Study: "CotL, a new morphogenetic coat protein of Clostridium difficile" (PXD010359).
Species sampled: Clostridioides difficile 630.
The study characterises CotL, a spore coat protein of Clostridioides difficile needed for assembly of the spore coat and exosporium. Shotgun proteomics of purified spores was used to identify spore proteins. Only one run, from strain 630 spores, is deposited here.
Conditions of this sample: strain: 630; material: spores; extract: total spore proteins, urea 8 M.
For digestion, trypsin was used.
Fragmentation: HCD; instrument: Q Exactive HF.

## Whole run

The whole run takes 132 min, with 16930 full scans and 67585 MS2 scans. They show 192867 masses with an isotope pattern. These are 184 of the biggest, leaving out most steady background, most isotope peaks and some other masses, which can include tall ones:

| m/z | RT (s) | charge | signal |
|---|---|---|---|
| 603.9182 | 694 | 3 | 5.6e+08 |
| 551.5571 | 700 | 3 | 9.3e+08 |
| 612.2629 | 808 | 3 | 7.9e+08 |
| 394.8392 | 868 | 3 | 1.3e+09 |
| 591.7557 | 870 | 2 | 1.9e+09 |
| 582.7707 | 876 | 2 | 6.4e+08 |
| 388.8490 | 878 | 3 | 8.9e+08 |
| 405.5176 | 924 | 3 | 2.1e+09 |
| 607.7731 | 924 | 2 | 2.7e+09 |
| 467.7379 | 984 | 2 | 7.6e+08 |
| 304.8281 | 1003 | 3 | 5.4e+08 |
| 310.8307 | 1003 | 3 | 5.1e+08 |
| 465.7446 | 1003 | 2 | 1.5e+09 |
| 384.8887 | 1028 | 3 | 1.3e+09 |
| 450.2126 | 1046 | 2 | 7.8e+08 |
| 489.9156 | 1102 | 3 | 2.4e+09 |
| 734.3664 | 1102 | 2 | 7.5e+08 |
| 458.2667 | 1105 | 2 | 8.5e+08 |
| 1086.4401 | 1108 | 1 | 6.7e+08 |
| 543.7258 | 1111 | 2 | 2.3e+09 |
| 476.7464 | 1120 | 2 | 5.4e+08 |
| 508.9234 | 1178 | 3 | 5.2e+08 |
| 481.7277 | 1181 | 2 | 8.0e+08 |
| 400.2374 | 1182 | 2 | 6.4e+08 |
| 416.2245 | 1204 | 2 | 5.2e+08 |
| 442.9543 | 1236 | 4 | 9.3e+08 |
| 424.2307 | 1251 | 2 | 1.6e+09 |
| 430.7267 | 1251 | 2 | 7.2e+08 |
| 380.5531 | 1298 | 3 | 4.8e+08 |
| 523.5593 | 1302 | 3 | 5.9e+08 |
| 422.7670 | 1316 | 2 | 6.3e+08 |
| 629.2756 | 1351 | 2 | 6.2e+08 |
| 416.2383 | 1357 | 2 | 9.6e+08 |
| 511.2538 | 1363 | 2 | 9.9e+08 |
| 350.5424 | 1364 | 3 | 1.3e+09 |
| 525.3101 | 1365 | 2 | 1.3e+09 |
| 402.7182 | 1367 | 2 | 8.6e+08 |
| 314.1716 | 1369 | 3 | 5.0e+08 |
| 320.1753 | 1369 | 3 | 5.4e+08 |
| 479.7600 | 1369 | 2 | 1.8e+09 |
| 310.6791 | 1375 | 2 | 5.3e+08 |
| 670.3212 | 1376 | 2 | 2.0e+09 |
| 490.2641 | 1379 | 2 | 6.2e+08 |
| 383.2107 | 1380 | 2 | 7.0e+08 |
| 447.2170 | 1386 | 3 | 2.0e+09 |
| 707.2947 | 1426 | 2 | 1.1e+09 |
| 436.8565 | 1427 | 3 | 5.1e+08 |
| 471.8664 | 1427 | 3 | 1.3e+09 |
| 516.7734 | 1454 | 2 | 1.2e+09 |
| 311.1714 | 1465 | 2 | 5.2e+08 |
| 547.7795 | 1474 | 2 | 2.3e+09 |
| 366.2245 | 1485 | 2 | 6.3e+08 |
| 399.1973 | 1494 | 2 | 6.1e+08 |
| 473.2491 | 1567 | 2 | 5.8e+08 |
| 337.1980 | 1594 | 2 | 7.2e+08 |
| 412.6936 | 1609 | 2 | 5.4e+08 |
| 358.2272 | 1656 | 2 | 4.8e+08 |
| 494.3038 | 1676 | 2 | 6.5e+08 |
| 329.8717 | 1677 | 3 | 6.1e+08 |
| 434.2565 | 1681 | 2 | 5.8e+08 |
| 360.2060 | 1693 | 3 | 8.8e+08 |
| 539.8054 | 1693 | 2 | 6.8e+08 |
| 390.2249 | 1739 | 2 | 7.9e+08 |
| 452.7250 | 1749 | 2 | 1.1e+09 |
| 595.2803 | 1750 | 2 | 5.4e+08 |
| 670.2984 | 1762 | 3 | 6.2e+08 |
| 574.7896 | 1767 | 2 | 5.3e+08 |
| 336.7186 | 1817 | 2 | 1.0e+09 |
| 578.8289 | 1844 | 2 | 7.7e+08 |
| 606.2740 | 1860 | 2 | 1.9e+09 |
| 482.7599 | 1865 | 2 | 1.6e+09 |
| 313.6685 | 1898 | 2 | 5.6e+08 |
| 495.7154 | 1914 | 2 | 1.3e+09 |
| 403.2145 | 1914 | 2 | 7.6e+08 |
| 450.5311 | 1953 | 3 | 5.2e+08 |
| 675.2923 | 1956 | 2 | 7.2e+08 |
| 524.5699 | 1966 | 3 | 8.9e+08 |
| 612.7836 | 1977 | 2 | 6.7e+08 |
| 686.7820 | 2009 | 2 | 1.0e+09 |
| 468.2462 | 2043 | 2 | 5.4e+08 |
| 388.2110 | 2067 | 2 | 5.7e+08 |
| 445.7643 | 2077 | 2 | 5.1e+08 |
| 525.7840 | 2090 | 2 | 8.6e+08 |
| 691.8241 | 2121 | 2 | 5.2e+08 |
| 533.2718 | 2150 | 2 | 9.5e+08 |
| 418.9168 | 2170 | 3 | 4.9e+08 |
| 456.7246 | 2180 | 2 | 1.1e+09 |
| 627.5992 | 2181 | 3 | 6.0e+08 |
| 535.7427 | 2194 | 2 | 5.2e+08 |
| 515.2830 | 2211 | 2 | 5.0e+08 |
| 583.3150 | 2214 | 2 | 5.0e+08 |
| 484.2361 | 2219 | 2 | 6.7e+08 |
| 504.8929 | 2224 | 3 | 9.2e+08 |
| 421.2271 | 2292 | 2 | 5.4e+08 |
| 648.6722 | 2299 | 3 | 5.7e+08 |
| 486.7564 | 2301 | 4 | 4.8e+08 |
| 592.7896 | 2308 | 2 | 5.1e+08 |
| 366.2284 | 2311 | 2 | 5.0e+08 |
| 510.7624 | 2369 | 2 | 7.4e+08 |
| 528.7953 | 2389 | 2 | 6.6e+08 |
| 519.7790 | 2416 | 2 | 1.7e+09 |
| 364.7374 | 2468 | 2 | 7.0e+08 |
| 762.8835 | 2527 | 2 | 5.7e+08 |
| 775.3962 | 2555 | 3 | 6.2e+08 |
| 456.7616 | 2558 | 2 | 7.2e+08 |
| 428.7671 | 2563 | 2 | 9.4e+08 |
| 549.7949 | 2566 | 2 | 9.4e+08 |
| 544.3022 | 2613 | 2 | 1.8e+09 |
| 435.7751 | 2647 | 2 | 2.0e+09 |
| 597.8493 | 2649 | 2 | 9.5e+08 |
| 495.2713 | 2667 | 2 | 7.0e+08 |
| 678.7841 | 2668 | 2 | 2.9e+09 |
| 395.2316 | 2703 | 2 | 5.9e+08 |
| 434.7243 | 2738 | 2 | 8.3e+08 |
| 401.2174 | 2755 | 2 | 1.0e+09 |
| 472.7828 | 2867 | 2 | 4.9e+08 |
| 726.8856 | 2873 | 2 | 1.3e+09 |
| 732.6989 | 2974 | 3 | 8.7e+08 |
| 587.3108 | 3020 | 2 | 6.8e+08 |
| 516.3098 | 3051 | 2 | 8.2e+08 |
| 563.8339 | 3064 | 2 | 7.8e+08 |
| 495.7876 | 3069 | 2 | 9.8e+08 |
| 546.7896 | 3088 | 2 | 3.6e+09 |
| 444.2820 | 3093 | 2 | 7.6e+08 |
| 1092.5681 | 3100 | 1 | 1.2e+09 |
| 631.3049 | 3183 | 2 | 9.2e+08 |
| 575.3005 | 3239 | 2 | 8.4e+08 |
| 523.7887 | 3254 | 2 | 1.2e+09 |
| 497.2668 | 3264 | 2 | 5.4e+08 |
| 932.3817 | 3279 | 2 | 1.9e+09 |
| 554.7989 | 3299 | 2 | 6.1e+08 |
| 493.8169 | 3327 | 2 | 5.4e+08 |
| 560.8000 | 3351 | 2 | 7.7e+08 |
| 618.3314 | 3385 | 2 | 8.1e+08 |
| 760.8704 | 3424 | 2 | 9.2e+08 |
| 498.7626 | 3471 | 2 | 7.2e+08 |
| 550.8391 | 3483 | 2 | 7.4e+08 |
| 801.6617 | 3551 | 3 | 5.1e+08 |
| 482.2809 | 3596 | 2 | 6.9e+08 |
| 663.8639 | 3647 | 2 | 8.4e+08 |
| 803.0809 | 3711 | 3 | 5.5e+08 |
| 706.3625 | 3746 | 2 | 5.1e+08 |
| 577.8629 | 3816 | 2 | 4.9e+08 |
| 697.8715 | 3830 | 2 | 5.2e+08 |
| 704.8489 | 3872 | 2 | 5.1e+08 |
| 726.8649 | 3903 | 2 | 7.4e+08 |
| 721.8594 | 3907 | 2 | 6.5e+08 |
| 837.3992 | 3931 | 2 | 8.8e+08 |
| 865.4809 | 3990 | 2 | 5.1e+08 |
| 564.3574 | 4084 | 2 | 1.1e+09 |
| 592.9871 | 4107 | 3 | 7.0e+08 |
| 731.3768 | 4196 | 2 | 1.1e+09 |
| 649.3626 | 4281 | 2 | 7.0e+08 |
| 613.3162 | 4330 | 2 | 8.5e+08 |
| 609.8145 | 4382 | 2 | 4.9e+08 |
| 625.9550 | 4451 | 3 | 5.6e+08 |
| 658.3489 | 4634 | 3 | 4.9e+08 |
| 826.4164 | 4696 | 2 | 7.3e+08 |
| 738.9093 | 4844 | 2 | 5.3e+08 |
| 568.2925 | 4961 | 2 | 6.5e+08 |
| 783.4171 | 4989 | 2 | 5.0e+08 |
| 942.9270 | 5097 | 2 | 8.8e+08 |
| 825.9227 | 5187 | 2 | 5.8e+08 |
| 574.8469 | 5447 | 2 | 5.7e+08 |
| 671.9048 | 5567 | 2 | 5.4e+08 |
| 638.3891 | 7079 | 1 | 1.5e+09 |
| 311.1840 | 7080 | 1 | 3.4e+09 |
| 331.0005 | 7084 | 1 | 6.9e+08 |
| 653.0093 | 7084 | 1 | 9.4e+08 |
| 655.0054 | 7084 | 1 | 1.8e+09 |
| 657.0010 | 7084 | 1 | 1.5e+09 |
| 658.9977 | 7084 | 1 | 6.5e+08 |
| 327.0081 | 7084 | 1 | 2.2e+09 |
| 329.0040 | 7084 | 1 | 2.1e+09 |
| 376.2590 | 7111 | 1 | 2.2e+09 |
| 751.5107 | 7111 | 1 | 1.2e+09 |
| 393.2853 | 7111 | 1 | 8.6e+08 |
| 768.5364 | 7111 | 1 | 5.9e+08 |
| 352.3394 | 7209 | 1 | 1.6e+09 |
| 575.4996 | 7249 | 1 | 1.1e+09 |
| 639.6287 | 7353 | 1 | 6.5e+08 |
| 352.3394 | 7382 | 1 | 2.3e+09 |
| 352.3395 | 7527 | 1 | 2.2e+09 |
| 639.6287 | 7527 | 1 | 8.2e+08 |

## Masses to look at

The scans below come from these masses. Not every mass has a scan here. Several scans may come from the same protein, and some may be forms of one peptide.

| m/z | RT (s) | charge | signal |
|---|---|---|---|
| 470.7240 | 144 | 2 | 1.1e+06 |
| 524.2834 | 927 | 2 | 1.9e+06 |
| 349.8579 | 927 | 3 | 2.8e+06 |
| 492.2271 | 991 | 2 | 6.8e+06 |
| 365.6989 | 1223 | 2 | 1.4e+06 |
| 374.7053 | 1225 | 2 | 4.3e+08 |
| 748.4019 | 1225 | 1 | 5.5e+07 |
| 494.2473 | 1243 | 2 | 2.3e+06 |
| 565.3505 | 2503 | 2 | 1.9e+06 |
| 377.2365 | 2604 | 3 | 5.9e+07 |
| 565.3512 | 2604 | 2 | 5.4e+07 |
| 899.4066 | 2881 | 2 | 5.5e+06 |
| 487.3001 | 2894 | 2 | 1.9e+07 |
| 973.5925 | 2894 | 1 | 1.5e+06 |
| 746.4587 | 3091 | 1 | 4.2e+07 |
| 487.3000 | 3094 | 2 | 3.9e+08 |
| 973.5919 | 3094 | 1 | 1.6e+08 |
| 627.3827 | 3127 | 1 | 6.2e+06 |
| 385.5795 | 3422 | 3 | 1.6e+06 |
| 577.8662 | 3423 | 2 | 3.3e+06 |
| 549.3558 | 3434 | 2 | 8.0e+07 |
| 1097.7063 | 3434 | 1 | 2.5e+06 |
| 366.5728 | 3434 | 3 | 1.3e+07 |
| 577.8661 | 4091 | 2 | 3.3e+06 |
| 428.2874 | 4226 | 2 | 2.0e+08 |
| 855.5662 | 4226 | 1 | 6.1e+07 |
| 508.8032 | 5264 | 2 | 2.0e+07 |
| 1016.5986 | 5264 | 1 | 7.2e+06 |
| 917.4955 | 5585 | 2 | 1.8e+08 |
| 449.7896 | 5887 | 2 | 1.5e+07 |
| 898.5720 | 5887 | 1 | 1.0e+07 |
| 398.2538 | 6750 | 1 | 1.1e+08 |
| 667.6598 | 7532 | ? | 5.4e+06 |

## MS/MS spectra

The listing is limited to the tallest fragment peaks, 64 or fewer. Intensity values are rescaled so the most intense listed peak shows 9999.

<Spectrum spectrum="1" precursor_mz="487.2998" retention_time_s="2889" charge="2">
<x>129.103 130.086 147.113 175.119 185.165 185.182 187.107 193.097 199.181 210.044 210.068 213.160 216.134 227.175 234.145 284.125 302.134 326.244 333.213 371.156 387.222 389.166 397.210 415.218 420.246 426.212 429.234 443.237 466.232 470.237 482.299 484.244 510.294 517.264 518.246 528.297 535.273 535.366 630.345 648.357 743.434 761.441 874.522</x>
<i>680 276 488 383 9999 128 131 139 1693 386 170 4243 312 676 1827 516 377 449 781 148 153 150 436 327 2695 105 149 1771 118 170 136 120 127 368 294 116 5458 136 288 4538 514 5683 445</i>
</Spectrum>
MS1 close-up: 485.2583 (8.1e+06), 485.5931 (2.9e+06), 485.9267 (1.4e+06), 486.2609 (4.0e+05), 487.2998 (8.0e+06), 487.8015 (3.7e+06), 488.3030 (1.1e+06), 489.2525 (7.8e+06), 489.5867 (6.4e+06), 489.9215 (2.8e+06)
Putative IDs:
1) VIIIDSVSK [almost certain]
Fragment annotation: 129.103 = y1-H2O | 130.086 = y1-NH3 | 147.113 = y1 | 185.165 = a2 | 187.107 = internal SV | 199.181 = internal II-CO | 213.160 = b2 | 216.134 = y2-H2O | 227.175 = internal II | 234.145 = y2 | 284.125 = internal DSV-H2O | 302.134 = internal DSV | 326.244 = b3 | 333.213 = y3 | 389.166 = internal DSVS | 415.218 = internal IDSV | 420.246 = y4 | 429.234 = internal IIDS | 517.264 = y5-H2O | 518.246 = y5-NH3 | 535.273 = y5 | 630.345 = y6-H2O | 648.357 = y6 | 743.434 = y7-H2O | 761.441 = y7 | 874.522 = y8

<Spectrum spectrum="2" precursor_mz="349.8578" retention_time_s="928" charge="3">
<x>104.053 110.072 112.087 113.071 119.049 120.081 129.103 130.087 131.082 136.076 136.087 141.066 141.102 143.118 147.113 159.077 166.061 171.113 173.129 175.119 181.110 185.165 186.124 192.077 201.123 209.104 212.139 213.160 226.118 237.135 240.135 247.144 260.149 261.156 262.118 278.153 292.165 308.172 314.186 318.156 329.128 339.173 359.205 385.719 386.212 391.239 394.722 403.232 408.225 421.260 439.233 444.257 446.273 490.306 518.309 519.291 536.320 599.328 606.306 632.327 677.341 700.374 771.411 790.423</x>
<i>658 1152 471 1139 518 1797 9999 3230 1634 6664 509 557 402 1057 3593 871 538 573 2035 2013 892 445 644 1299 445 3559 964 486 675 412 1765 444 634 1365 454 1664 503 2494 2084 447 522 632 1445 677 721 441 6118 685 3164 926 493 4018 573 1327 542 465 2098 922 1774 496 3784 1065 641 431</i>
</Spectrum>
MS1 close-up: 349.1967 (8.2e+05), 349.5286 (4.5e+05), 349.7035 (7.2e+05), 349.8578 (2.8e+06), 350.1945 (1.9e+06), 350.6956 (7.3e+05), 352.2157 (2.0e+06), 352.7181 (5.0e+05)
Putative IDs:
1) IGSIAC(cam)K(cam)NK [highly likely]
Fragment annotation: 129.103 = y1-H2O | 130.087 = y1-NH3 | 131.082 = y2++ | 143.118 = a2 | 147.113 = y1 | 171.113 = b2 | 240.135 = b3-H2O | 261.156 = y2 | 339.173 = y5++ | 439.233 = y7++ | 446.273 = y3 | 606.306 = y4 | 677.341 = y5 | 790.423 = y6

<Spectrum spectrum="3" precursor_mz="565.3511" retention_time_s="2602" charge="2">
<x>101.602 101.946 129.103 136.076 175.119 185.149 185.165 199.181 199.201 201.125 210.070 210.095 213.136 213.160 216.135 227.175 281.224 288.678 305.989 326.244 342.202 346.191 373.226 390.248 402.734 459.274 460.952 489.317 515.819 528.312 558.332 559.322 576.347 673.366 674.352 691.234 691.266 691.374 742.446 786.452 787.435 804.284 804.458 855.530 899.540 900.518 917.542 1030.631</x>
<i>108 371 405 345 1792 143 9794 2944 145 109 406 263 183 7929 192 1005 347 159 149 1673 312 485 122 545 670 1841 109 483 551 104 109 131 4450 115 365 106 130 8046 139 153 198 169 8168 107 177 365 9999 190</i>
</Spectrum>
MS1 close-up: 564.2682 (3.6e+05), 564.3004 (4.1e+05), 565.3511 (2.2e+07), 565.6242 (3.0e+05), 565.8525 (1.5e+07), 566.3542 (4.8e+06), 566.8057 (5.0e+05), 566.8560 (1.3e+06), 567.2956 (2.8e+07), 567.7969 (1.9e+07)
Against scan 1, this peptide measures about 156.10 Da heavier. The peaks in common include scan 1's b2 and b3. Shifted by that mass: that scan's y2 to 390.248 (y3 here), y3 to 489.317 (y4 here), y4 to 576.347 (y5 here), y5 to 691.374 (y6 here), y6 to 804.458 (y7 here).
Putative IDs:
1) VIIIDSVSKR [almost certain]
Fragment annotation: 175.119 = y1 | 185.165 = a2 | 199.181 = internal II-CO | 213.160 = b2 | 216.135 = internal SK | 227.175 = internal II | 288.678 = y5++ | 326.244 = b3 | 342.202 = internal IID | 346.191 = y6++ | 390.248 = y3 | 402.734 = y7++ | 459.274 = y8++ | 489.317 = y4 | 515.819 = y9++ | 558.332 = y5-H2O | 559.322 = y5-NH3 | 576.347 = y5 | 673.366 = y6-H2O | 674.352 = y6-NH3 | 691.374 = y6 | 786.452 = y7-H2O | 787.435 = y7-NH3 | 804.458 = y7 | 899.540 = y8-H2O | 900.518 = y8-NH3 | 917.542 = y8 | 1030.631 = y9

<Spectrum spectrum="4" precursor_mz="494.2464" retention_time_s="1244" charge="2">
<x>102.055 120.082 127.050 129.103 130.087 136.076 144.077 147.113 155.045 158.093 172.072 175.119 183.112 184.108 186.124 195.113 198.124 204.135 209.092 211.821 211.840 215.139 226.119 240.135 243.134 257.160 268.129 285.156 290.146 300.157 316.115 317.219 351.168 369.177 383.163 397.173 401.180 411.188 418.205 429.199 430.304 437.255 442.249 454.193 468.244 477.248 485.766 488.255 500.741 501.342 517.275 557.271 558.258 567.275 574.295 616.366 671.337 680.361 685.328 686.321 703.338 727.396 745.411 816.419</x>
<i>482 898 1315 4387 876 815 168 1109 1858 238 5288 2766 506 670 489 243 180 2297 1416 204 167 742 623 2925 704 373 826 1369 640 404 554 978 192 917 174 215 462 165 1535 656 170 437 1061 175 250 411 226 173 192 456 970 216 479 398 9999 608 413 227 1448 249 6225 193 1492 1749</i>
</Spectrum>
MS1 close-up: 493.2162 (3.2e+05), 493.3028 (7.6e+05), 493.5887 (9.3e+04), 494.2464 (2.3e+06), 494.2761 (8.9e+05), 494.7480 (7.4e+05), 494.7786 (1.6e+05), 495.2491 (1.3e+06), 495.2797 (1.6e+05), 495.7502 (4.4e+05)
Putative IDs:
1) GNLEGVQDR [almost certain]
Fragment annotation: 102.055 = imm. E | 144.077 = a2 | 155.045 = b2-NH3 | 158.093 = y1-NH3 | 172.072 = b2 | 175.119 = y1 | 215.139 = internal LE-CO | 243.134 = internal LE | 257.160 = a3 | 268.129 = b3-NH3 | 285.156 = b3 | 290.146 = y2 | 300.157 = internal LEG | 397.173 = b4-NH3 | 401.180 = y3-NH3 | 418.205 = y3 | 454.193 = b5-NH3 | 517.275 = y4 | 557.271 = y5-NH3 | 574.295 = y5 | 685.328 = y6-H2O | 703.338 = y6 | 816.419 = y7

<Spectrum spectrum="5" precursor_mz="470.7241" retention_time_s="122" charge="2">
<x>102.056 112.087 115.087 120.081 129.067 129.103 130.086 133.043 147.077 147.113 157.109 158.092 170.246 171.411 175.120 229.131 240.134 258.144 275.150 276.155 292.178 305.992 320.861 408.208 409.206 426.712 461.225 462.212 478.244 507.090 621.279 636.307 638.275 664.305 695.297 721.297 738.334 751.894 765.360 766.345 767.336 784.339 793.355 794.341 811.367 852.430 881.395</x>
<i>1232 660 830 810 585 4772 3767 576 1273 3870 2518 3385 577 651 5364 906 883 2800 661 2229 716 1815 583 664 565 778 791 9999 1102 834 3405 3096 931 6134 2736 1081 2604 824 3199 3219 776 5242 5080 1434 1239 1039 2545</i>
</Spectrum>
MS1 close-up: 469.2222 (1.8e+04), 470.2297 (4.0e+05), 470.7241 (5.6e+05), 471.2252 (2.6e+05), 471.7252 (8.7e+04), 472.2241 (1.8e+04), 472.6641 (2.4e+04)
Putative IDs:
1) RYSAC(cam)GAR [almost certain]
Fragment annotation: 112.087 = imm. R-NH3 | 133.043 = imm. C(cam) | 157.109 = y1-H2O | 158.092 = y1-NH3 | 175.120 = y1 | 229.131 = y2-NH3 | 292.178 = a2 | 462.212 = precursor-NH3++ | 478.244 = b4 | 621.279 = y6 | 638.275 = b5 | 695.297 = b6 | 738.334 = a7 | 766.345 = b7 | 784.339 = y7

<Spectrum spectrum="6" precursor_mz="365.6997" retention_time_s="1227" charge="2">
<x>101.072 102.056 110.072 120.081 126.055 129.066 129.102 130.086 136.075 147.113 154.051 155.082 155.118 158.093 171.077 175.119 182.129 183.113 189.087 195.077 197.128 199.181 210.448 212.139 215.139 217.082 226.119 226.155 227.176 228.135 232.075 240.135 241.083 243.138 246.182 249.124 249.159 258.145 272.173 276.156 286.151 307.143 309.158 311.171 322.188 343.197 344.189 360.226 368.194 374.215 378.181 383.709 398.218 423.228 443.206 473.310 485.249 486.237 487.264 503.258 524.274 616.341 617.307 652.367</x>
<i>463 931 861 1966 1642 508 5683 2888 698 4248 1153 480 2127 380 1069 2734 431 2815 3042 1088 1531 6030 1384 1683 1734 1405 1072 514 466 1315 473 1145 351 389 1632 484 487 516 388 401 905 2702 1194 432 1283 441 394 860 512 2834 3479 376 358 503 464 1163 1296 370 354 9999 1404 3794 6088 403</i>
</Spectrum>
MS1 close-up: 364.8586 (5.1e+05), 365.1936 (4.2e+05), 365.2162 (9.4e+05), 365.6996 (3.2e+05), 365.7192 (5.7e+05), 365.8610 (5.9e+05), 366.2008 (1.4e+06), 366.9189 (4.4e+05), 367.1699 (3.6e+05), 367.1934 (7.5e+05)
Putative IDs:
1) IGS(-h2o)IAC(cam)K [more likely than not]
Fragment annotation: 129.102 = y1-H2O | 130.086 = y1-NH3 | 147.113 = y1 | 212.139 = a3 | 240.135 = b3 | 307.143 = y2 | 309.158 = y6++ | 311.171 = internal GS(-h2o)IA | 378.181 = y3 | 617.307 = y6

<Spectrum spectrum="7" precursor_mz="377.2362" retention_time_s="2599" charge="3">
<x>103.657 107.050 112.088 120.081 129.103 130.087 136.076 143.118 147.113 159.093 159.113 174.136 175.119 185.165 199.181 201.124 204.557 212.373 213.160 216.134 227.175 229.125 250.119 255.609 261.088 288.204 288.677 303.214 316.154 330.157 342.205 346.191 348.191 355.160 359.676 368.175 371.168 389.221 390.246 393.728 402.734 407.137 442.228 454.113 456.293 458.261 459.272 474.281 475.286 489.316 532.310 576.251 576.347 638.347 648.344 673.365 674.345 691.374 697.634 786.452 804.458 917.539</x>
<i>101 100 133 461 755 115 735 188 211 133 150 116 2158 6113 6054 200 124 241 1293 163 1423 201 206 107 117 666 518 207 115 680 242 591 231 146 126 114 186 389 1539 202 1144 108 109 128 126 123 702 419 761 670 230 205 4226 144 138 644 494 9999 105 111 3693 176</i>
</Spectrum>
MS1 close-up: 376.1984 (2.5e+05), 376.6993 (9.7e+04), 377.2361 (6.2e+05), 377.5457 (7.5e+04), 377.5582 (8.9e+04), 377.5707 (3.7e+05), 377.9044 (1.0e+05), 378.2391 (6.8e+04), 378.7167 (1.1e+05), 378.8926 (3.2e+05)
The same neutral mass as scan 3, in a different charge state and at about the same time. Shared peaks include that scan's y5, y5++, y6, y6++, y7, y7++, y8 and y8++.
Putative IDs:
1) VIIIDSVSKR [almost certain]
Fragment annotation: 112.088 = imm. R-NH3 | 175.119 = y1 | 185.165 = a2 | 199.181 = internal II-CO | 213.160 = b2 | 216.134 = internal SK | 227.175 = internal II | 288.677 = y5++ | 303.214 = y2 | 342.205 = internal IID | 346.191 = y6++ | 390.246 = y3 | 393.728 = y7-H2O++ | 402.734 = y7++ | 459.272 = y8++ | 489.316 = y4 | 576.347 = y5 | 673.365 = y6-H2O | 674.345 = y6-NH3 | 691.374 = y6 | 786.452 = y7-H2O | 804.458 = y7 | 917.539 = y8

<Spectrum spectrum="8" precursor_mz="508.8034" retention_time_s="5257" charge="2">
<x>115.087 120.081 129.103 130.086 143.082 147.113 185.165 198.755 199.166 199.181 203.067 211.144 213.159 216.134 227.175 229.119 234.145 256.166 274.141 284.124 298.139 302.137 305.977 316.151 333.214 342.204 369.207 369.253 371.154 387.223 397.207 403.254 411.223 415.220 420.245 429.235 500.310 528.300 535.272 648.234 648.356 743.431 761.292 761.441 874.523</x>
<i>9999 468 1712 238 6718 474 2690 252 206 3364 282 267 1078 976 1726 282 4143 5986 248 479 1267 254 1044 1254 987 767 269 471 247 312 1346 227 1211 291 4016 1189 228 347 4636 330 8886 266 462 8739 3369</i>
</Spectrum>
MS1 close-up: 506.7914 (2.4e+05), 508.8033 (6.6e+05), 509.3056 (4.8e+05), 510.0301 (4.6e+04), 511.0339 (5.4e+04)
Against scan 1, the neutral mass is about 43.01 Da heavier. The peaks in common include scan 1's y1, y2, y3, y4, y5, y6, y7 and y8. Moved by the same mass: scan 1's b2 to 256.166, b3 to 369.253.
Putative IDs:
1) (carb)-VIIIDSVSK [highly likely]
Fragment annotation: 115.087 = a1 | 129.103 = y1-H2O | 130.086 = y1-NH3 | 143.082 = b1 | 147.113 = y1 | 199.181 = internal II-CO | 203.067 = internal DS | 216.134 = y2-H2O | 227.175 = internal II | 229.119 = internal ID | 234.145 = y2 | 256.166 = b2 | 274.141 = internal SVS | 284.124 = internal DSV-H2O | 298.139 = internal IDS-H2O | 302.137 = internal DSV | 316.151 = internal IDS | 333.214 = y3 | 342.204 = internal IID | 369.253 = b3 | 415.220 = internal IDSV | 420.245 = y4 | 429.235 = internal IIDS | 535.272 = y5 | 648.356 = y6 | 743.431 = y7-H2O | 761.441 = y7 | 874.523 = y8

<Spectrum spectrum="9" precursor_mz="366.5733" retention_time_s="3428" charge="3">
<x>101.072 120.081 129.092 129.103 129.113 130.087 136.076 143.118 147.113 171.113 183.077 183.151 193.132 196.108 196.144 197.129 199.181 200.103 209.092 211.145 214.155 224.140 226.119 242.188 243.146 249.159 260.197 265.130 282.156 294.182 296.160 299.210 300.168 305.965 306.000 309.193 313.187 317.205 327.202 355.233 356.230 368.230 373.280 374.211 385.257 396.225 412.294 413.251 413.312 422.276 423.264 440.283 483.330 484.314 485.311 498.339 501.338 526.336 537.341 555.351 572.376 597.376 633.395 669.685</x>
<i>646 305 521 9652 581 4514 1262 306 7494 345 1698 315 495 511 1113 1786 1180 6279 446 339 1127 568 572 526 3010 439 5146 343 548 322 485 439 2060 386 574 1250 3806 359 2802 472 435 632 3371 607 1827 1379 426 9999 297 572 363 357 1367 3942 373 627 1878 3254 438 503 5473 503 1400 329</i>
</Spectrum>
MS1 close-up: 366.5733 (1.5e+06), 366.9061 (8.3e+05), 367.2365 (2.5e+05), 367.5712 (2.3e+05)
Putative IDs:
1) NKGLIAQILK [almost certain]
Fragment annotation: 101.072 = imm. Q | 129.103 = y1-H2O | 130.087 = y1-NH3 | 143.118 = internal GL-CO | 147.113 = y1 | 171.113 = internal GL | 200.103 = internal AQ | 226.119 = b2-NH3 | 242.188 = y2-H2O | 243.146 = b2 | 260.197 = y2 | 282.156 = b3-H2O | 299.210 = internal KGL | 300.168 = b3 | 313.187 = internal IAQ | 355.233 = internal QIL | 373.280 = y3 | 385.257 = a4 | 396.225 = b4-NH3 | 412.294 = internal KGLI | 413.251 = b4 | 483.330 = y4-H2O | 484.314 = y4-NH3 | 498.339 = a5 | 501.338 = y4 | 526.336 = b5 | 555.351 = y5-NH3 | 572.376 = y5 | 597.376 = b6

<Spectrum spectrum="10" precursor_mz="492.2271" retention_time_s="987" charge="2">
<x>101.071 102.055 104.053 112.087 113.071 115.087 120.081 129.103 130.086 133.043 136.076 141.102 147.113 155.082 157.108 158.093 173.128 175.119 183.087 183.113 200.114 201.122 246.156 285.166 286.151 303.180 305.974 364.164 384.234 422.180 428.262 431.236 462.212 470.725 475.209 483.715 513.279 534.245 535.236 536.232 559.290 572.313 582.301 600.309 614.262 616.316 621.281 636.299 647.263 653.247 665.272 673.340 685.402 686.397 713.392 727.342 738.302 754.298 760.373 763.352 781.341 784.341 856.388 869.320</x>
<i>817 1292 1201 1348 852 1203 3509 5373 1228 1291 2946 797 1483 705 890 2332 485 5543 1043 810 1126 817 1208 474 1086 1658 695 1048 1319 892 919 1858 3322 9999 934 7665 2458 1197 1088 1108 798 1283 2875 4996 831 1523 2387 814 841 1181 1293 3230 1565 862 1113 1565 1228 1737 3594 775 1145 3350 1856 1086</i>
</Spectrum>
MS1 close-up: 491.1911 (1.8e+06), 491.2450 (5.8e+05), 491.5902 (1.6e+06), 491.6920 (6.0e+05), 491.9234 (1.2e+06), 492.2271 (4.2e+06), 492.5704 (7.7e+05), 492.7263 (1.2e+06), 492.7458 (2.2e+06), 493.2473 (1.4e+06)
Against scan 5, the neutral mass is about 43.01 Da heavier. The peaks in common include that scan's y1, y6 and y7. Shifted by that mass: scan 5's b6 to 738.302.
Putative IDs:
1) (carb)-RYSAC(cam)GAR [highly likely]
Fragment annotation: 112.087 = imm. R-NH3 | 133.043 = imm. C(cam) | 136.076 = imm. Y | 157.108 = y1-H2O | 158.093 = y1-NH3 | 175.119 = y1 | 200.114 = b1 | 246.156 = y2 | 285.166 = y3-H2O | 286.151 = y3-NH3 | 303.180 = y3 | 483.715 = precursor-NH3++ | 534.245 = y5 | 621.281 = y6 | 738.302 = b6 | 784.341 = y7

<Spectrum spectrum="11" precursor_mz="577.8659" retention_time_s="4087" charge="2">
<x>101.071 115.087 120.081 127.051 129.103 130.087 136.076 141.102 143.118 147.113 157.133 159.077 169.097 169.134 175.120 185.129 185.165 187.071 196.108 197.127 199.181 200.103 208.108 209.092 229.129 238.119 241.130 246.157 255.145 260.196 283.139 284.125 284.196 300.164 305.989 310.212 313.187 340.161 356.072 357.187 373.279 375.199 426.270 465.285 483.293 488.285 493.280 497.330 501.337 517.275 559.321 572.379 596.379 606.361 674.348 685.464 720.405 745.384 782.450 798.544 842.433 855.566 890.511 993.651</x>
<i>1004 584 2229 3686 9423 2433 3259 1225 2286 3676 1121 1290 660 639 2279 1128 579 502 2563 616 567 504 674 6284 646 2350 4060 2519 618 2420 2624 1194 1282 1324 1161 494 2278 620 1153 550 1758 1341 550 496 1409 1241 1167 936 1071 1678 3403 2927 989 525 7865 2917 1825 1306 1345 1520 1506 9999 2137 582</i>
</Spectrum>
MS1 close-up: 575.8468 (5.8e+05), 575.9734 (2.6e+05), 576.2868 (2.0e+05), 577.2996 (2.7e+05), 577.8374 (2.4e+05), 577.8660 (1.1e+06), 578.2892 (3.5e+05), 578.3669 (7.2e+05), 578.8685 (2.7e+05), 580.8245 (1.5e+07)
Putative IDs:
1) (cam)-NKGLIAQILK [about even]
2) NK(cam)GLIAQILK [less likely]
The doubt is over which residue is modified.
Fragment annotation (top candidate): 101.071 = imm. Q | 129.103 = y1-H2O | 130.087 = y1-NH3 | 147.113 = y1 | 260.196 = y2 | 283.139 = b2-NH3 | 284.196 = internal GLI | 300.164 = b2 | 313.187 = internal IAQ | 340.161 = b3-NH3 | 357.187 = b3 | 373.279 = y3 | 426.270 = internal LIAQ | 501.337 = y4 | 572.379 = y5 | 685.464 = y6 | 782.450 = b7 | 798.544 = y7 | 855.566 = y8

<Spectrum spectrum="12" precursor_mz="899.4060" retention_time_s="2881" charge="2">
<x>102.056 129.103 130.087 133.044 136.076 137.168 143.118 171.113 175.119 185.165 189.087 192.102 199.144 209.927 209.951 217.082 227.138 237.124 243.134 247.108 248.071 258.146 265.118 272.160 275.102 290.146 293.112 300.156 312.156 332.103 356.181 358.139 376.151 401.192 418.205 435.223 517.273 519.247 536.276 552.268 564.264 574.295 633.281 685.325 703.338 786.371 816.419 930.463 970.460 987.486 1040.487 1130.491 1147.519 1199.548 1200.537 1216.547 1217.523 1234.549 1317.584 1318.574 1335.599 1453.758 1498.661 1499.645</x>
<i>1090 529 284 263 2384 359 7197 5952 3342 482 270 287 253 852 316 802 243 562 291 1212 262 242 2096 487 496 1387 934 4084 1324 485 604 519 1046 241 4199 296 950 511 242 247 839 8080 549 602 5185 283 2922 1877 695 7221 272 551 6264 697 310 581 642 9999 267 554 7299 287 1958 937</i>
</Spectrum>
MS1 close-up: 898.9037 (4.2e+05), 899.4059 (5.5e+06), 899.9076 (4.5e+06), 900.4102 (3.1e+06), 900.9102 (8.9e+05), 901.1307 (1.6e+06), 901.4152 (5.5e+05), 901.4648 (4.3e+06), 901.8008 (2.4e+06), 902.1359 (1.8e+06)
Relative to scan 4, this peptide measures about 810.32 Da heavier. Recurring here: scan 4's y1, y2, y3, y4, y5, y6 and y7.
Putative IDs:
1) GLEYTSC(cam)GNLEGVQDR [almost certain]
Fragment annotation: 102.056 = imm. E | 133.044 = imm. C(cam) | 136.076 = imm. Y | 143.118 = a2 | 171.113 = b2 | 175.119 = y1 | 189.087 = internal TS | 237.124 = internal YT-CO | 243.134 = internal LE | 247.108 = internal YT-H2O | 248.071 = internal SC(cam) | 265.118 = internal YT | 272.160 = a3 | 275.102 = internal EY-H2O | 290.146 = y2 | 293.112 = internal EY | 300.156 = b3 | 332.103 = internal C(cam)GN | 418.205 = y3 | 517.273 = y4 | 536.276 = a5 | 564.264 = b5 | 574.295 = y5 | 685.325 = y6-H2O | 703.338 = y6 | 816.419 = y7 | 930.463 = y8 | 970.460 = y9-NH3 | 987.486 = y9 | 1130.491 = y10-NH3 | 1147.519 = y10 | 1216.547 = y11-H2O | 1217.523 = y11-NH3 | 1234.549 = y11 | 1317.584 = y12-H2O | 1318.574 = y12-NH3 | 1335.599 = y12 | 1498.661 = y13

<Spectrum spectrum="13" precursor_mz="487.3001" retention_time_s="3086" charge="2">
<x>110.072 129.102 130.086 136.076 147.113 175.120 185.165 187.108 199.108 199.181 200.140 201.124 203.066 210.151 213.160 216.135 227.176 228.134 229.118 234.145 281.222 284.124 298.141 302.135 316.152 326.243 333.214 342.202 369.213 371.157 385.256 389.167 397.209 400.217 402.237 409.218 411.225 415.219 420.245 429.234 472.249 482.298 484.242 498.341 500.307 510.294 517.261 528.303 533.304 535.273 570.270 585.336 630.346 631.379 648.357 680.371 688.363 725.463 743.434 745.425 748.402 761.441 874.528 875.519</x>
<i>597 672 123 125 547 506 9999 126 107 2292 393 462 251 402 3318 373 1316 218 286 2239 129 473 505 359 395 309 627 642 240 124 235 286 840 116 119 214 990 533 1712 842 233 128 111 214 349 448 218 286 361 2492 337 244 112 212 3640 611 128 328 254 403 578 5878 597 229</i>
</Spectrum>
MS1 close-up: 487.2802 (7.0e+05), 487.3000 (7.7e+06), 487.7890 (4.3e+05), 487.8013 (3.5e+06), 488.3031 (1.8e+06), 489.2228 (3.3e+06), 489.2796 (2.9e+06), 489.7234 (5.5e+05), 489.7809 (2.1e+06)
Same precursor as scan 1, but 3 min later. Recurring here: that scan's y1, y2, y3, y4, y5, y6, y7 and y8.
Putative IDs:
1) VIIIDSVSK [almost certain]
Fragment annotation: 129.102 = y1-H2O | 130.086 = y1-NH3 | 147.113 = y1 | 185.165 = a2 | 187.108 = internal SV | 199.181 = internal II-CO | 201.124 = internal ID-CO | 203.066 = internal DS | 213.160 = b2 | 216.135 = y2-H2O | 227.176 = internal II | 229.118 = internal ID | 234.145 = y2 | 284.124 = internal DSV-H2O | 298.141 = internal IDS-H2O | 302.135 = internal DSV | 316.152 = internal IDS | 326.243 = b3 | 333.214 = y3 | 342.202 = internal IID | 389.167 = internal DSVS | 402.237 = y4-H2O | 415.219 = internal IDSV | 420.245 = y4 | 429.234 = internal IIDS | 517.261 = y5-H2O | 535.273 = y5 | 630.346 = y6-H2O | 648.357 = y6 | 743.434 = y7-H2O | 761.441 = y7 | 874.528 = y8

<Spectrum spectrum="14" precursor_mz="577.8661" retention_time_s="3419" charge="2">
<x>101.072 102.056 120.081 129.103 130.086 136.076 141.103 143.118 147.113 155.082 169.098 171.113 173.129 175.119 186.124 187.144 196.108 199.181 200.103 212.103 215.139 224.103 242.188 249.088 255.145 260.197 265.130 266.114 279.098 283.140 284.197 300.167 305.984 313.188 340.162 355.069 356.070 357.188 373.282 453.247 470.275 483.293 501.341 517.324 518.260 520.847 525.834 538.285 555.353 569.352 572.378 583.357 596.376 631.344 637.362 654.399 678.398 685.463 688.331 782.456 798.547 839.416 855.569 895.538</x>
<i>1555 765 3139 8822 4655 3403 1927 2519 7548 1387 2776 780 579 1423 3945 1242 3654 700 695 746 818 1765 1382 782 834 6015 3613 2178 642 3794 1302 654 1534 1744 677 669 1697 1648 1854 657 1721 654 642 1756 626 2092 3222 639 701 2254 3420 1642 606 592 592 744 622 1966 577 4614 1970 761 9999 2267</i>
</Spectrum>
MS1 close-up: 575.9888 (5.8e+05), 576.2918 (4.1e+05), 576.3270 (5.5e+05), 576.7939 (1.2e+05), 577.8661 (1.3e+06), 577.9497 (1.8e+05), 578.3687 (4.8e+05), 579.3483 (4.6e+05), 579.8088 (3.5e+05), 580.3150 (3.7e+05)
Compared with scan 9, the neutral mass is about 57.02 Da heavier. Shared peaks include that scan's y1, y2, y3, y4 and y5. Shifted by that mass: that scan's b2 to 300.167, b3 to 357.188, b4 to 470.275, b5 to 583.357, b6 to 654.399.
Putative IDs:
1) NK(cam)GLIAQILK [about even]
2) (cam)-NKGLIAQILK [less likely]
The doubt is over which residue is modified.
Fragment annotation (top candidate): 101.072 = imm. Q | 129.103 = y1-H2O | 130.086 = y1-NH3 | 143.118 = internal GL-CO | 147.113 = y1 | 171.113 = internal GL | 200.103 = internal AQ | 242.188 = y2-H2O | 260.197 = y2 | 283.140 = b2-NH3 | 284.197 = internal GLI | 300.167 = b2 | 313.188 = internal IAQ | 340.162 = b3-NH3 | 357.188 = b3 | 373.282 = y3 | 453.247 = b4-NH3 | 470.275 = b4 | 501.341 = y4 | 520.847 = y9++ | 555.353 = y5-NH3 | 569.352 = precursor-NH3++ | 572.378 = y5 | 583.357 = b5 | 654.399 = b6 | 685.463 = y6 | 782.456 = b7 | 798.547 = y7 | 855.569 = y8 | 895.538 = b8

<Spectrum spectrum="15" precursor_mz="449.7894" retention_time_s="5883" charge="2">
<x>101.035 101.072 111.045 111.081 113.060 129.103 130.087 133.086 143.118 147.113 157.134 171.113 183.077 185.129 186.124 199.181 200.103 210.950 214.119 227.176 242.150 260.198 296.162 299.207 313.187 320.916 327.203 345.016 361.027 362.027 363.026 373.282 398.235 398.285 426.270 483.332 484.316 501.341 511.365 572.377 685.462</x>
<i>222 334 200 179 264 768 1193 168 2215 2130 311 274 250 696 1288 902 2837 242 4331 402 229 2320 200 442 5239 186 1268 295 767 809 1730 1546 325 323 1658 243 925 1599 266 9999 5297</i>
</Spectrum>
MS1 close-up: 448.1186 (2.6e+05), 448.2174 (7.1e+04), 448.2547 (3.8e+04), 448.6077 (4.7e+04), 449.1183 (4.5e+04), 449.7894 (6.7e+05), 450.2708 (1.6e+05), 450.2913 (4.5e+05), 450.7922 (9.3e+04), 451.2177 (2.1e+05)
Against scan 9, the neutral mass is about 199.13 Da lighter. Recurring here: scan 9's y1, y2, y3, y4 and y5. Shifted by that mass: scan 9's b3 to 101.035 (b1 here), b4 to 214.119 (b2 here), b5 to 327.203 (b3 here).
Putative IDs:
1) (carb)-GLIAQILK [highly likely]
Fragment annotation: 101.035 = b1 | 101.072 = imm. Q | 129.103 = y1-H2O | 130.087 = y1-NH3 | 147.113 = y1 | 157.134 = internal IA-CO | 185.129 = internal IA | 186.124 = a2 | 199.181 = internal LI-CO | 200.103 = internal AQ | 214.119 = b2 | 227.176 = internal LI | 242.150 = internal QI | 260.198 = y2 | 299.207 = a3 | 313.187 = internal IAQ | 327.203 = b3 | 373.282 = y3 | 426.270 = internal LIAQ | 483.332 = y4-H2O | 484.316 = y4-NH3 | 501.341 = y4 | 572.377 = y5 | 685.462 = y6

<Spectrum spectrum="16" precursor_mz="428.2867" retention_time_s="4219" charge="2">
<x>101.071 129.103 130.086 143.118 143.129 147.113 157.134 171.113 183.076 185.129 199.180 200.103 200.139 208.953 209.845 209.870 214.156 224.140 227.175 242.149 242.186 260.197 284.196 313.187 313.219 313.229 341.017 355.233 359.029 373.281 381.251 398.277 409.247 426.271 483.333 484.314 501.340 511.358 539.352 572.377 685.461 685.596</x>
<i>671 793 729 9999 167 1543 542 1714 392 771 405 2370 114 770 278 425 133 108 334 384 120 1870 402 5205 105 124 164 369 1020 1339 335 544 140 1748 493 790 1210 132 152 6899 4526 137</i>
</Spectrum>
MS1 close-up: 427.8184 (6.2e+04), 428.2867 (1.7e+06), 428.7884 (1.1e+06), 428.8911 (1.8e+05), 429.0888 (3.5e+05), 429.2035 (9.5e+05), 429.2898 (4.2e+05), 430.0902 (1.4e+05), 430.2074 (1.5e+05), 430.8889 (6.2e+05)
Against scan 15, this peptide measures about 43.01 Da lighter. The peaks in common include scan 15's y1, y2, y3, y4, y5 and y6. Moved by the same mass: scan 15's b2 to 171.113, b3 to 284.196.
Putative IDs:
1) GLIAQILK [almost certain]
Fragment annotation: 101.071 = imm. Q | 129.103 = y1-H2O | 130.086 = y1-NH3 | 143.118 = a2 | 147.113 = y1 | 157.134 = internal IA-CO | 171.113 = b2 | 185.129 = internal IA | 199.180 = internal LI-CO | 200.103 = internal AQ | 214.156 = internal QI-CO | 227.175 = internal LI | 242.149 = internal QI | 242.186 = y2-H2O | 260.197 = y2 | 284.196 = b3 | 313.187 = internal IAQ | 355.233 = b4 | 373.281 = y3 | 426.271 = internal LIAQ | 483.333 = y4-H2O | 484.314 = y4-NH3 | 501.340 = y4 | 572.377 = y5 | 685.461 = y6

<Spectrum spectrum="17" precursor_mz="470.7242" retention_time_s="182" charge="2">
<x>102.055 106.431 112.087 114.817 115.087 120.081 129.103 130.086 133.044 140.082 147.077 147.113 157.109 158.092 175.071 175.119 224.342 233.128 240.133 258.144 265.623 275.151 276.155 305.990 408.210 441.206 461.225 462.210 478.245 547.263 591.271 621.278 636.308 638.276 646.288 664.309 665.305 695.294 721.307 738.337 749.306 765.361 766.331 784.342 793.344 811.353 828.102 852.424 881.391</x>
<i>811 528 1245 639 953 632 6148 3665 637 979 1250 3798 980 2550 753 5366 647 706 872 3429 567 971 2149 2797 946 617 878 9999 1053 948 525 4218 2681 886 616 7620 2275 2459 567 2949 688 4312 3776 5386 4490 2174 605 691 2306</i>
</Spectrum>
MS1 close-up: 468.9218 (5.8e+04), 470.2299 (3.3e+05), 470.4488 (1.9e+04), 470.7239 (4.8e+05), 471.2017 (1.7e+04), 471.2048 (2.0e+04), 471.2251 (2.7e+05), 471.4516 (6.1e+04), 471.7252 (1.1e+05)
The same precursor as scan 5. The peaks in common include scan 5's b4, b5, b6, b7, y1, y6 and y7.
Putative IDs:
1) RYSAC(cam)GAR [almost certain]
Fragment annotation: 112.087 = imm. R-NH3 | 133.044 = imm. C(cam) | 157.109 = y1-H2O | 158.092 = y1-NH3 | 175.119 = y1 | 462.210 = precursor-NH3++ | 478.245 = b4 | 621.278 = y6 | 638.276 = b5 | 695.294 = b6 | 738.337 = a7 | 749.306 = b7-NH3 | 766.331 = b7 | 784.342 = y7

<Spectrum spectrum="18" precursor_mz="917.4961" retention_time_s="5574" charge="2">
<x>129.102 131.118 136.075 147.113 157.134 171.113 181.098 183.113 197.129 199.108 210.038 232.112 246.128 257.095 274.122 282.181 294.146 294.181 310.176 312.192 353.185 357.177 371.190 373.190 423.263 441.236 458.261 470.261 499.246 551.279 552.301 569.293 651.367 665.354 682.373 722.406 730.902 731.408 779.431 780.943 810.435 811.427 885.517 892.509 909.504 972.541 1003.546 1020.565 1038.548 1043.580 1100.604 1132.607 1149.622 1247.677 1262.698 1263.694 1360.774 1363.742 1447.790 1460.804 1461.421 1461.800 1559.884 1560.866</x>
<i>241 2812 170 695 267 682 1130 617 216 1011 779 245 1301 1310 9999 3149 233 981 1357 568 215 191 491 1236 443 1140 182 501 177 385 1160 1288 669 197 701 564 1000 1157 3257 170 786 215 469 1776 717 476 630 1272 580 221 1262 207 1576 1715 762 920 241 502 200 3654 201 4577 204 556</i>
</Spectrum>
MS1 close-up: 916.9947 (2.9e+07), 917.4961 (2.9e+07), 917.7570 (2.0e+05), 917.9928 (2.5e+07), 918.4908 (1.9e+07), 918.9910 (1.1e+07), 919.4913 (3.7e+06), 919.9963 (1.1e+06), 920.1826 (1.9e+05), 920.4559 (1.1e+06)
Putative IDs:
1) LC(cam)VPTLEQIGAVELYK with an M+1 precursor [almost certain]
Fragment annotation: 129.102 = y1-H2O | 136.075 = imm. Y | 147.113 = y1 | 171.113 = internal IG | 181.098 = internal PT-H2O | 197.129 = internal VP | 199.108 = internal PT | 246.128 = a2 | 274.122 = b2 | 294.181 = internal PTL-H2O | 310.176 = y2 | 312.192 = internal PTL | 357.177 = internal GAVE | 371.190 = internal LEQ | 373.190 = b3 | 423.263 = y3 | 441.236 = internal PTLE | 552.301 = y4 | 569.293 = internal PTLEQ | 651.367 = y5 | 682.373 = y12++ | 722.406 = y6 | 730.902 = y13++ | 731.408 = y13++ M+1 | 779.431 = y7 | 892.509 = y8 | 1003.546 = y9-NH3 | 1020.565 = y9 | 1132.607 = y10-NH3 | 1149.622 = y10 | 1262.698 = y11 | 1263.694 = b12-H2O | 1363.742 = y12 | 1460.804 = y13 | 1461.800 = y13 M+1 | 1559.884 = y14

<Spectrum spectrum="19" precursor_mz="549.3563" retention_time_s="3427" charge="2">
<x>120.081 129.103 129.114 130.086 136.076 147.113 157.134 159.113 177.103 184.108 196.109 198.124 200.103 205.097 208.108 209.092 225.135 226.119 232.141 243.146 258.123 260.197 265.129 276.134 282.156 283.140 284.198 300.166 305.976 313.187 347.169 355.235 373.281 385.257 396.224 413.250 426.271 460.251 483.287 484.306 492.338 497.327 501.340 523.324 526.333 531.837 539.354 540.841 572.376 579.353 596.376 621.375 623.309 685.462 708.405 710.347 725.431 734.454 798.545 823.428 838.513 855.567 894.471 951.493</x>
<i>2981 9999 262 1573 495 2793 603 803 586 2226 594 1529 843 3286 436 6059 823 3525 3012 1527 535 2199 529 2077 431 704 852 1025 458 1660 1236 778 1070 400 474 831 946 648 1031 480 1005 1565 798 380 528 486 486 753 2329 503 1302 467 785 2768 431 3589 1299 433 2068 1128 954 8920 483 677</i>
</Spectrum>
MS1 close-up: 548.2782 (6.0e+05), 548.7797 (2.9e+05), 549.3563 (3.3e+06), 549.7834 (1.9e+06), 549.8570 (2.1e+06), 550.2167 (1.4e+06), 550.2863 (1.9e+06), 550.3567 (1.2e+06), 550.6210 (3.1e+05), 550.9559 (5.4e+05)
Same neutral mass as scan 9, in a different charge state and at about the same time. Recurring here: that scan's b3, b4, b5, y1, y2, y3, y4 and y5.
Putative IDs:
1) NKGLIAQILK [almost certain]
Fragment annotation: 129.103 = y1-H2O | 130.086 = y1-NH3 | 147.113 = y1 | 200.103 = internal AQ | 225.135 = b2-H2O | 226.119 = b2-NH3 | 243.146 = b2 | 260.197 = y2 | 282.156 = b3-H2O | 283.140 = b3-NH3 | 284.198 = internal GLI | 300.166 = b3 | 313.187 = internal IAQ | 355.235 = internal QIL | 373.281 = y3 | 385.257 = a4 | 396.224 = b4-NH3 | 413.250 = b4 | 426.271 = internal LIAQ | 492.338 = y9++ | 501.340 = y4 | 526.333 = b5 | 540.841 = precursor-NH3++ | 572.376 = y5 | 685.462 = y6 | 708.405 = b7-NH3 | 725.431 = b7 | 798.545 = y7 | 838.513 = b8 | 855.567 = y8

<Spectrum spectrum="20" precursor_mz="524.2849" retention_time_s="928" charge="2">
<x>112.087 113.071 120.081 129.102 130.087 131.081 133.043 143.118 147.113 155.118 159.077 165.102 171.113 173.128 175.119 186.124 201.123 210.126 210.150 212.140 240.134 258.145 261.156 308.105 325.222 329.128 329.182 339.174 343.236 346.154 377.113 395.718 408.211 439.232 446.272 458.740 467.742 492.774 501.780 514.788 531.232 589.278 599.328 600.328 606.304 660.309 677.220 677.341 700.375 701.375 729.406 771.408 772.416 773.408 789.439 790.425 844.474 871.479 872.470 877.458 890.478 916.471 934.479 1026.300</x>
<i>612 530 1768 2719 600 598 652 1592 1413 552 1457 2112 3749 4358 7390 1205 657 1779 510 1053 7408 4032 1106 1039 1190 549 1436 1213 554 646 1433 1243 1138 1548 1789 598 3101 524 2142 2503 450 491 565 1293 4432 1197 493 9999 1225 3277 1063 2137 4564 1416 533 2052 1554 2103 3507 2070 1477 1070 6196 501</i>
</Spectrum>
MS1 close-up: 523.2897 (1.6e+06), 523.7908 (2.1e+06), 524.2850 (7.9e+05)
Same neutral mass as scan 2, in a different charge state and at about the same time. The peaks in common include scan 2's y1, y2, y3, y4, y5, y5++, y6 and y7++.
Putative IDs:
1) IGSIAC(cam)K(cam)NK [highly likely]
Fragment annotation: 129.102 = y1-H2O | 130.087 = y1-NH3 | 133.043 = imm. C(cam) | 143.118 = a2 | 147.113 = y1 | 171.113 = b2 | 173.128 = internal SI-CO | 201.123 = internal SI | 240.134 = b3-H2O | 258.145 = b3 | 261.156 = y2 | 329.182 = internal GSIA | 339.174 = y5++ | 346.154 = internal C(cam)K(cam) | 395.718 = y6++ | 439.232 = y7++ | 446.272 = y3 | 458.740 = y8-H2O++ | 467.742 = y8++ | 531.232 = internal AC(cam)K(cam)N | 589.278 = y4-NH3 | 606.304 = y4 | 660.309 = y5-NH3 | 677.341 = y5 | 790.425 = y6 | 877.458 = y7 | 916.471 = y8-H2O | 934.479 = y8

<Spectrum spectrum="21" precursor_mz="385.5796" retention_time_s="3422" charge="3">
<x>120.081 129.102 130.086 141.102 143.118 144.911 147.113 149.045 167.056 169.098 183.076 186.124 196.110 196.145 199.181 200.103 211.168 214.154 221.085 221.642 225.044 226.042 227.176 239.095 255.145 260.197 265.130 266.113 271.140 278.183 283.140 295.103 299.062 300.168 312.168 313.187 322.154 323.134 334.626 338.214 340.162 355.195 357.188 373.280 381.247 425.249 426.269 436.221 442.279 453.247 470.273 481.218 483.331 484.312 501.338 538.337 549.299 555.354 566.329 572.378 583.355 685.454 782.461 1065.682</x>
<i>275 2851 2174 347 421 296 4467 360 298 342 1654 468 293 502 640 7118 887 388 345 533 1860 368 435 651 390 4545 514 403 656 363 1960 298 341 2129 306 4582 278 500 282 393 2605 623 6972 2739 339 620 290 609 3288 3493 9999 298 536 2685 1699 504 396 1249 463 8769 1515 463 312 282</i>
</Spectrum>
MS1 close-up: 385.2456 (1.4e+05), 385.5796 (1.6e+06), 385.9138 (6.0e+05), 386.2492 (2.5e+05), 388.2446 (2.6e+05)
Putative IDs:
1) (cam)-NKGLIAQILK [about even]
2) NK(cam)GLIAQILK [less likely]
The doubt is over which residue is modified.
Fragment annotation (top candidate): 129.102 = y1-H2O | 130.086 = y1-NH3 | 147.113 = y1 | 186.124 = internal KG | 199.181 = internal LI-CO | 200.103 = internal AQ | 227.176 = internal LI | 260.197 = y2 | 278.183 = y5-NH3++ | 283.140 = b2-NH3 | 300.168 = b2 | 313.187 = internal IAQ | 340.162 = b3-NH3 | 357.188 = b3 | 373.280 = y3 | 426.269 = internal LIAQ | 442.279 = a4 | 453.247 = b4-NH3 | 470.273 = b4 | 483.331 = y4-H2O | 484.312 = y4-NH3 | 501.338 = y4 | 555.354 = y5-NH3 | 566.329 = b5-NH3 | 572.378 = y5 | 583.355 = b5 | 685.454 = y6 | 782.461 = b7

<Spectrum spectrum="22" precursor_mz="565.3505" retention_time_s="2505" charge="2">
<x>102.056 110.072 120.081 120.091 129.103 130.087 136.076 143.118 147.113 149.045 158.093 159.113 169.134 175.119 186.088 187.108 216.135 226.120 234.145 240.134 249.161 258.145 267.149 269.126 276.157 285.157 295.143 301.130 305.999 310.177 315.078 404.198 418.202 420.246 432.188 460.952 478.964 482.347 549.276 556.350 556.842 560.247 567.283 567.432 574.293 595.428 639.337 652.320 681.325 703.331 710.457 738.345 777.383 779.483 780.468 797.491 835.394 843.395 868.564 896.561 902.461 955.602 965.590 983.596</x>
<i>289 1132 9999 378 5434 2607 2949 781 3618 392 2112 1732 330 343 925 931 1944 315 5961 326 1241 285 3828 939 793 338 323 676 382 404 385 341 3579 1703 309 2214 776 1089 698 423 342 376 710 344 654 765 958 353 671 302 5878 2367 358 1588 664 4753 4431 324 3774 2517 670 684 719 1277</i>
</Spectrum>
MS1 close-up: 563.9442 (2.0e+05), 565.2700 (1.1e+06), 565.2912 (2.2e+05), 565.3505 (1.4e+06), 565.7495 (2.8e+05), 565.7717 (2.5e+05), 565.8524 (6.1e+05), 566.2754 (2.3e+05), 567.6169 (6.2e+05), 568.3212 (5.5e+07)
Compared with scan 13, the neutral mass is about 156.10 Da heavier. Recurring here: scan 13's y1, y2 and y4. Moved by the same mass: scan 13's b3 to 482.347 (b4 here).
Putative IDs:
1) RVIIIDSVSK [almost certain]
Fragment annotation: 129.103 = y1-H2O | 130.087 = y1-NH3 | 147.113 = y1 | 216.135 = y2-H2O | 234.145 = y2 | 420.246 = y4 | 482.347 = b4 | 556.350 = precursor-H2O++ | 556.842 = precursor-NH3++ | 567.432 = a5 | 595.428 = b5 | 710.457 = b6 | 779.483 = b7-H2O | 780.468 = b7-NH3 | 797.491 = b7 | 868.564 = a8 | 896.561 = b8 | 965.590 = b9-H2O | 983.596 = b9

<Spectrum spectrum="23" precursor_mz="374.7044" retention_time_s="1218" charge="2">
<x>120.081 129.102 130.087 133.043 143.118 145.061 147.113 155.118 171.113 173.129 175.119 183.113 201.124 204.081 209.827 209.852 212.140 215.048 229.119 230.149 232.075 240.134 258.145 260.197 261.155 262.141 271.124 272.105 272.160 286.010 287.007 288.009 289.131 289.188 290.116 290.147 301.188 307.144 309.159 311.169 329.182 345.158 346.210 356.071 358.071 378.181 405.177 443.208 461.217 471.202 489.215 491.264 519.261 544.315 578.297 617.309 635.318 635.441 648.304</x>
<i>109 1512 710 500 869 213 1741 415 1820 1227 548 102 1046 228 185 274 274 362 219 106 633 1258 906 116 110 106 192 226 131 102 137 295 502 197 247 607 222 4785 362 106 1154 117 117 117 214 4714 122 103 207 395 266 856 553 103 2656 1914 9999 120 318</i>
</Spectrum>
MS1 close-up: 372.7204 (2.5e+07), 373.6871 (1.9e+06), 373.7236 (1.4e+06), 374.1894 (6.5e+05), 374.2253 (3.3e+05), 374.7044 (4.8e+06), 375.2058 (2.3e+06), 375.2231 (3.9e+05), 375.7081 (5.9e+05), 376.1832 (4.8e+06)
Relative to scan 2, the neutral mass is about 299.16 Da lighter. The peaks in common include scan 2's b2 and y1. Shifted by that mass: scan 2's y4 to 307.144 (y2 here), y5 to 378.181 (y3 here), y6 to 491.264 (y4 here).
Putative IDs:
1) IGSIAC(cam)K [almost certain]
Fragment annotation: 129.102 = y1-H2O | 130.087 = y1-NH3 | 133.043 = imm. C(cam) | 143.118 = a2 | 145.061 = internal GS | 147.113 = y1 | 171.113 = b2 | 173.129 = internal SI-CO | 183.113 = internal SI-H2O | 201.124 = internal SI | 204.081 = internal AC(cam)-CO | 230.149 = a3 | 232.075 = internal AC(cam) | 240.134 = b3-H2O | 258.145 = b3 | 272.160 = internal SIA | 289.131 = y2-H2O | 290.116 = y2-NH3 | 307.144 = y2 | 309.159 = y6-H2O++ | 329.182 = internal GSIA | 345.158 = internal IAC(cam) | 378.181 = y3 | 491.264 = y4 | 578.297 = y5 | 617.309 = y6-H2O | 635.318 = y6

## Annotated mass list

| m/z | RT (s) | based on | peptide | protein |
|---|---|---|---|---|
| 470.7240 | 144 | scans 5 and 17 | RYSAC(cam)GAR | aspB |
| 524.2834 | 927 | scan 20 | IGSIAC(cam)K(cam)NK | aspB |
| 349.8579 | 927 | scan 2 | IGSIAC(cam)K(cam)NK | aspB |
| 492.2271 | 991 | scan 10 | (carb)-RYSAC(cam)GAR | aspB |
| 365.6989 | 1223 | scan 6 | IGS(-h2o)IAC(cam)K (uncertain) | aspB, if the peptide is right |
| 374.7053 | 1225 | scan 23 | IGSIAC(cam)K | aspB |
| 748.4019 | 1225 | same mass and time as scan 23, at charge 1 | IGSIAC(cam)K | aspB |
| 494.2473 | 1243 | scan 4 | GNLEGVQDR | aspB |
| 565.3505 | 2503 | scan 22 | RVIIIDSVSK | aspB |
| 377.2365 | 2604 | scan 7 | VIIIDSVSKR | aspB |
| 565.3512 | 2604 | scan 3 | VIIIDSVSKR | aspB |
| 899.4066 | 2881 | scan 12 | GLEYTSC(cam)GNLEGVQDR | aspB |
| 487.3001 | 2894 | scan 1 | VIIIDSVSK | aspB |
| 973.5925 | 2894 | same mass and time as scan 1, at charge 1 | VIIIDSVSK | aspB |
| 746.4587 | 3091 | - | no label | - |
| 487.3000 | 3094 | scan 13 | VIIIDSVSK | aspB |
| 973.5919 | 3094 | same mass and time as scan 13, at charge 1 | VIIIDSVSK | aspB |
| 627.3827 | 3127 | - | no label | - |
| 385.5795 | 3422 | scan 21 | (cam)-NKGLIAQILK (only a guess) | aspB, if the peptide is right |
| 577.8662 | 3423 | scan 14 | NK(cam)GLIAQILK (uncertain) | aspB, if the peptide is right |
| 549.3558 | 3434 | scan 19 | NKGLIAQILK | aspB |
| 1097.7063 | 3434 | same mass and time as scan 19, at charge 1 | NKGLIAQILK | aspB |
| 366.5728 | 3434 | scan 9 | NKGLIAQILK | aspB |
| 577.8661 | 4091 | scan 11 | (cam)-NKGLIAQILK (only a guess) | aspB, if the peptide is right |
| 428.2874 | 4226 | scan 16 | GLIAQILK | aspB |
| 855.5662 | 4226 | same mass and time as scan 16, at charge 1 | GLIAQILK | aspB |
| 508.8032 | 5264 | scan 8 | (carb)-VIIIDSVSK | aspB |
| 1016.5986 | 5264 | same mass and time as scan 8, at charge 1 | (carb)-VIIIDSVSK | aspB |
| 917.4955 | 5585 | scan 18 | LC(cam)VPTLEQIGAVELYK with an M+1 precursor | aspB |
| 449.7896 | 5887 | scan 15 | (carb)-GLIAQILK | aspB |
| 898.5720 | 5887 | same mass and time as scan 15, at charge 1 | (carb)-GLIAQILK | aspB |
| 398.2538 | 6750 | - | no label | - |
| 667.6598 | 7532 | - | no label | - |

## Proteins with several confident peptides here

- Scans 1, 2, 3, 4, 5, 7, 8, 9, 10, 12, 13, 15, 16, 17, 18, 19, 20, 22 and 23: 11 peptides of Aminotransferase (aspB, Q18BK6). These scans cover residues 211-260 and 266-281 of its 398 residues. Scans 6, 11, 14 and 21 may belong here too.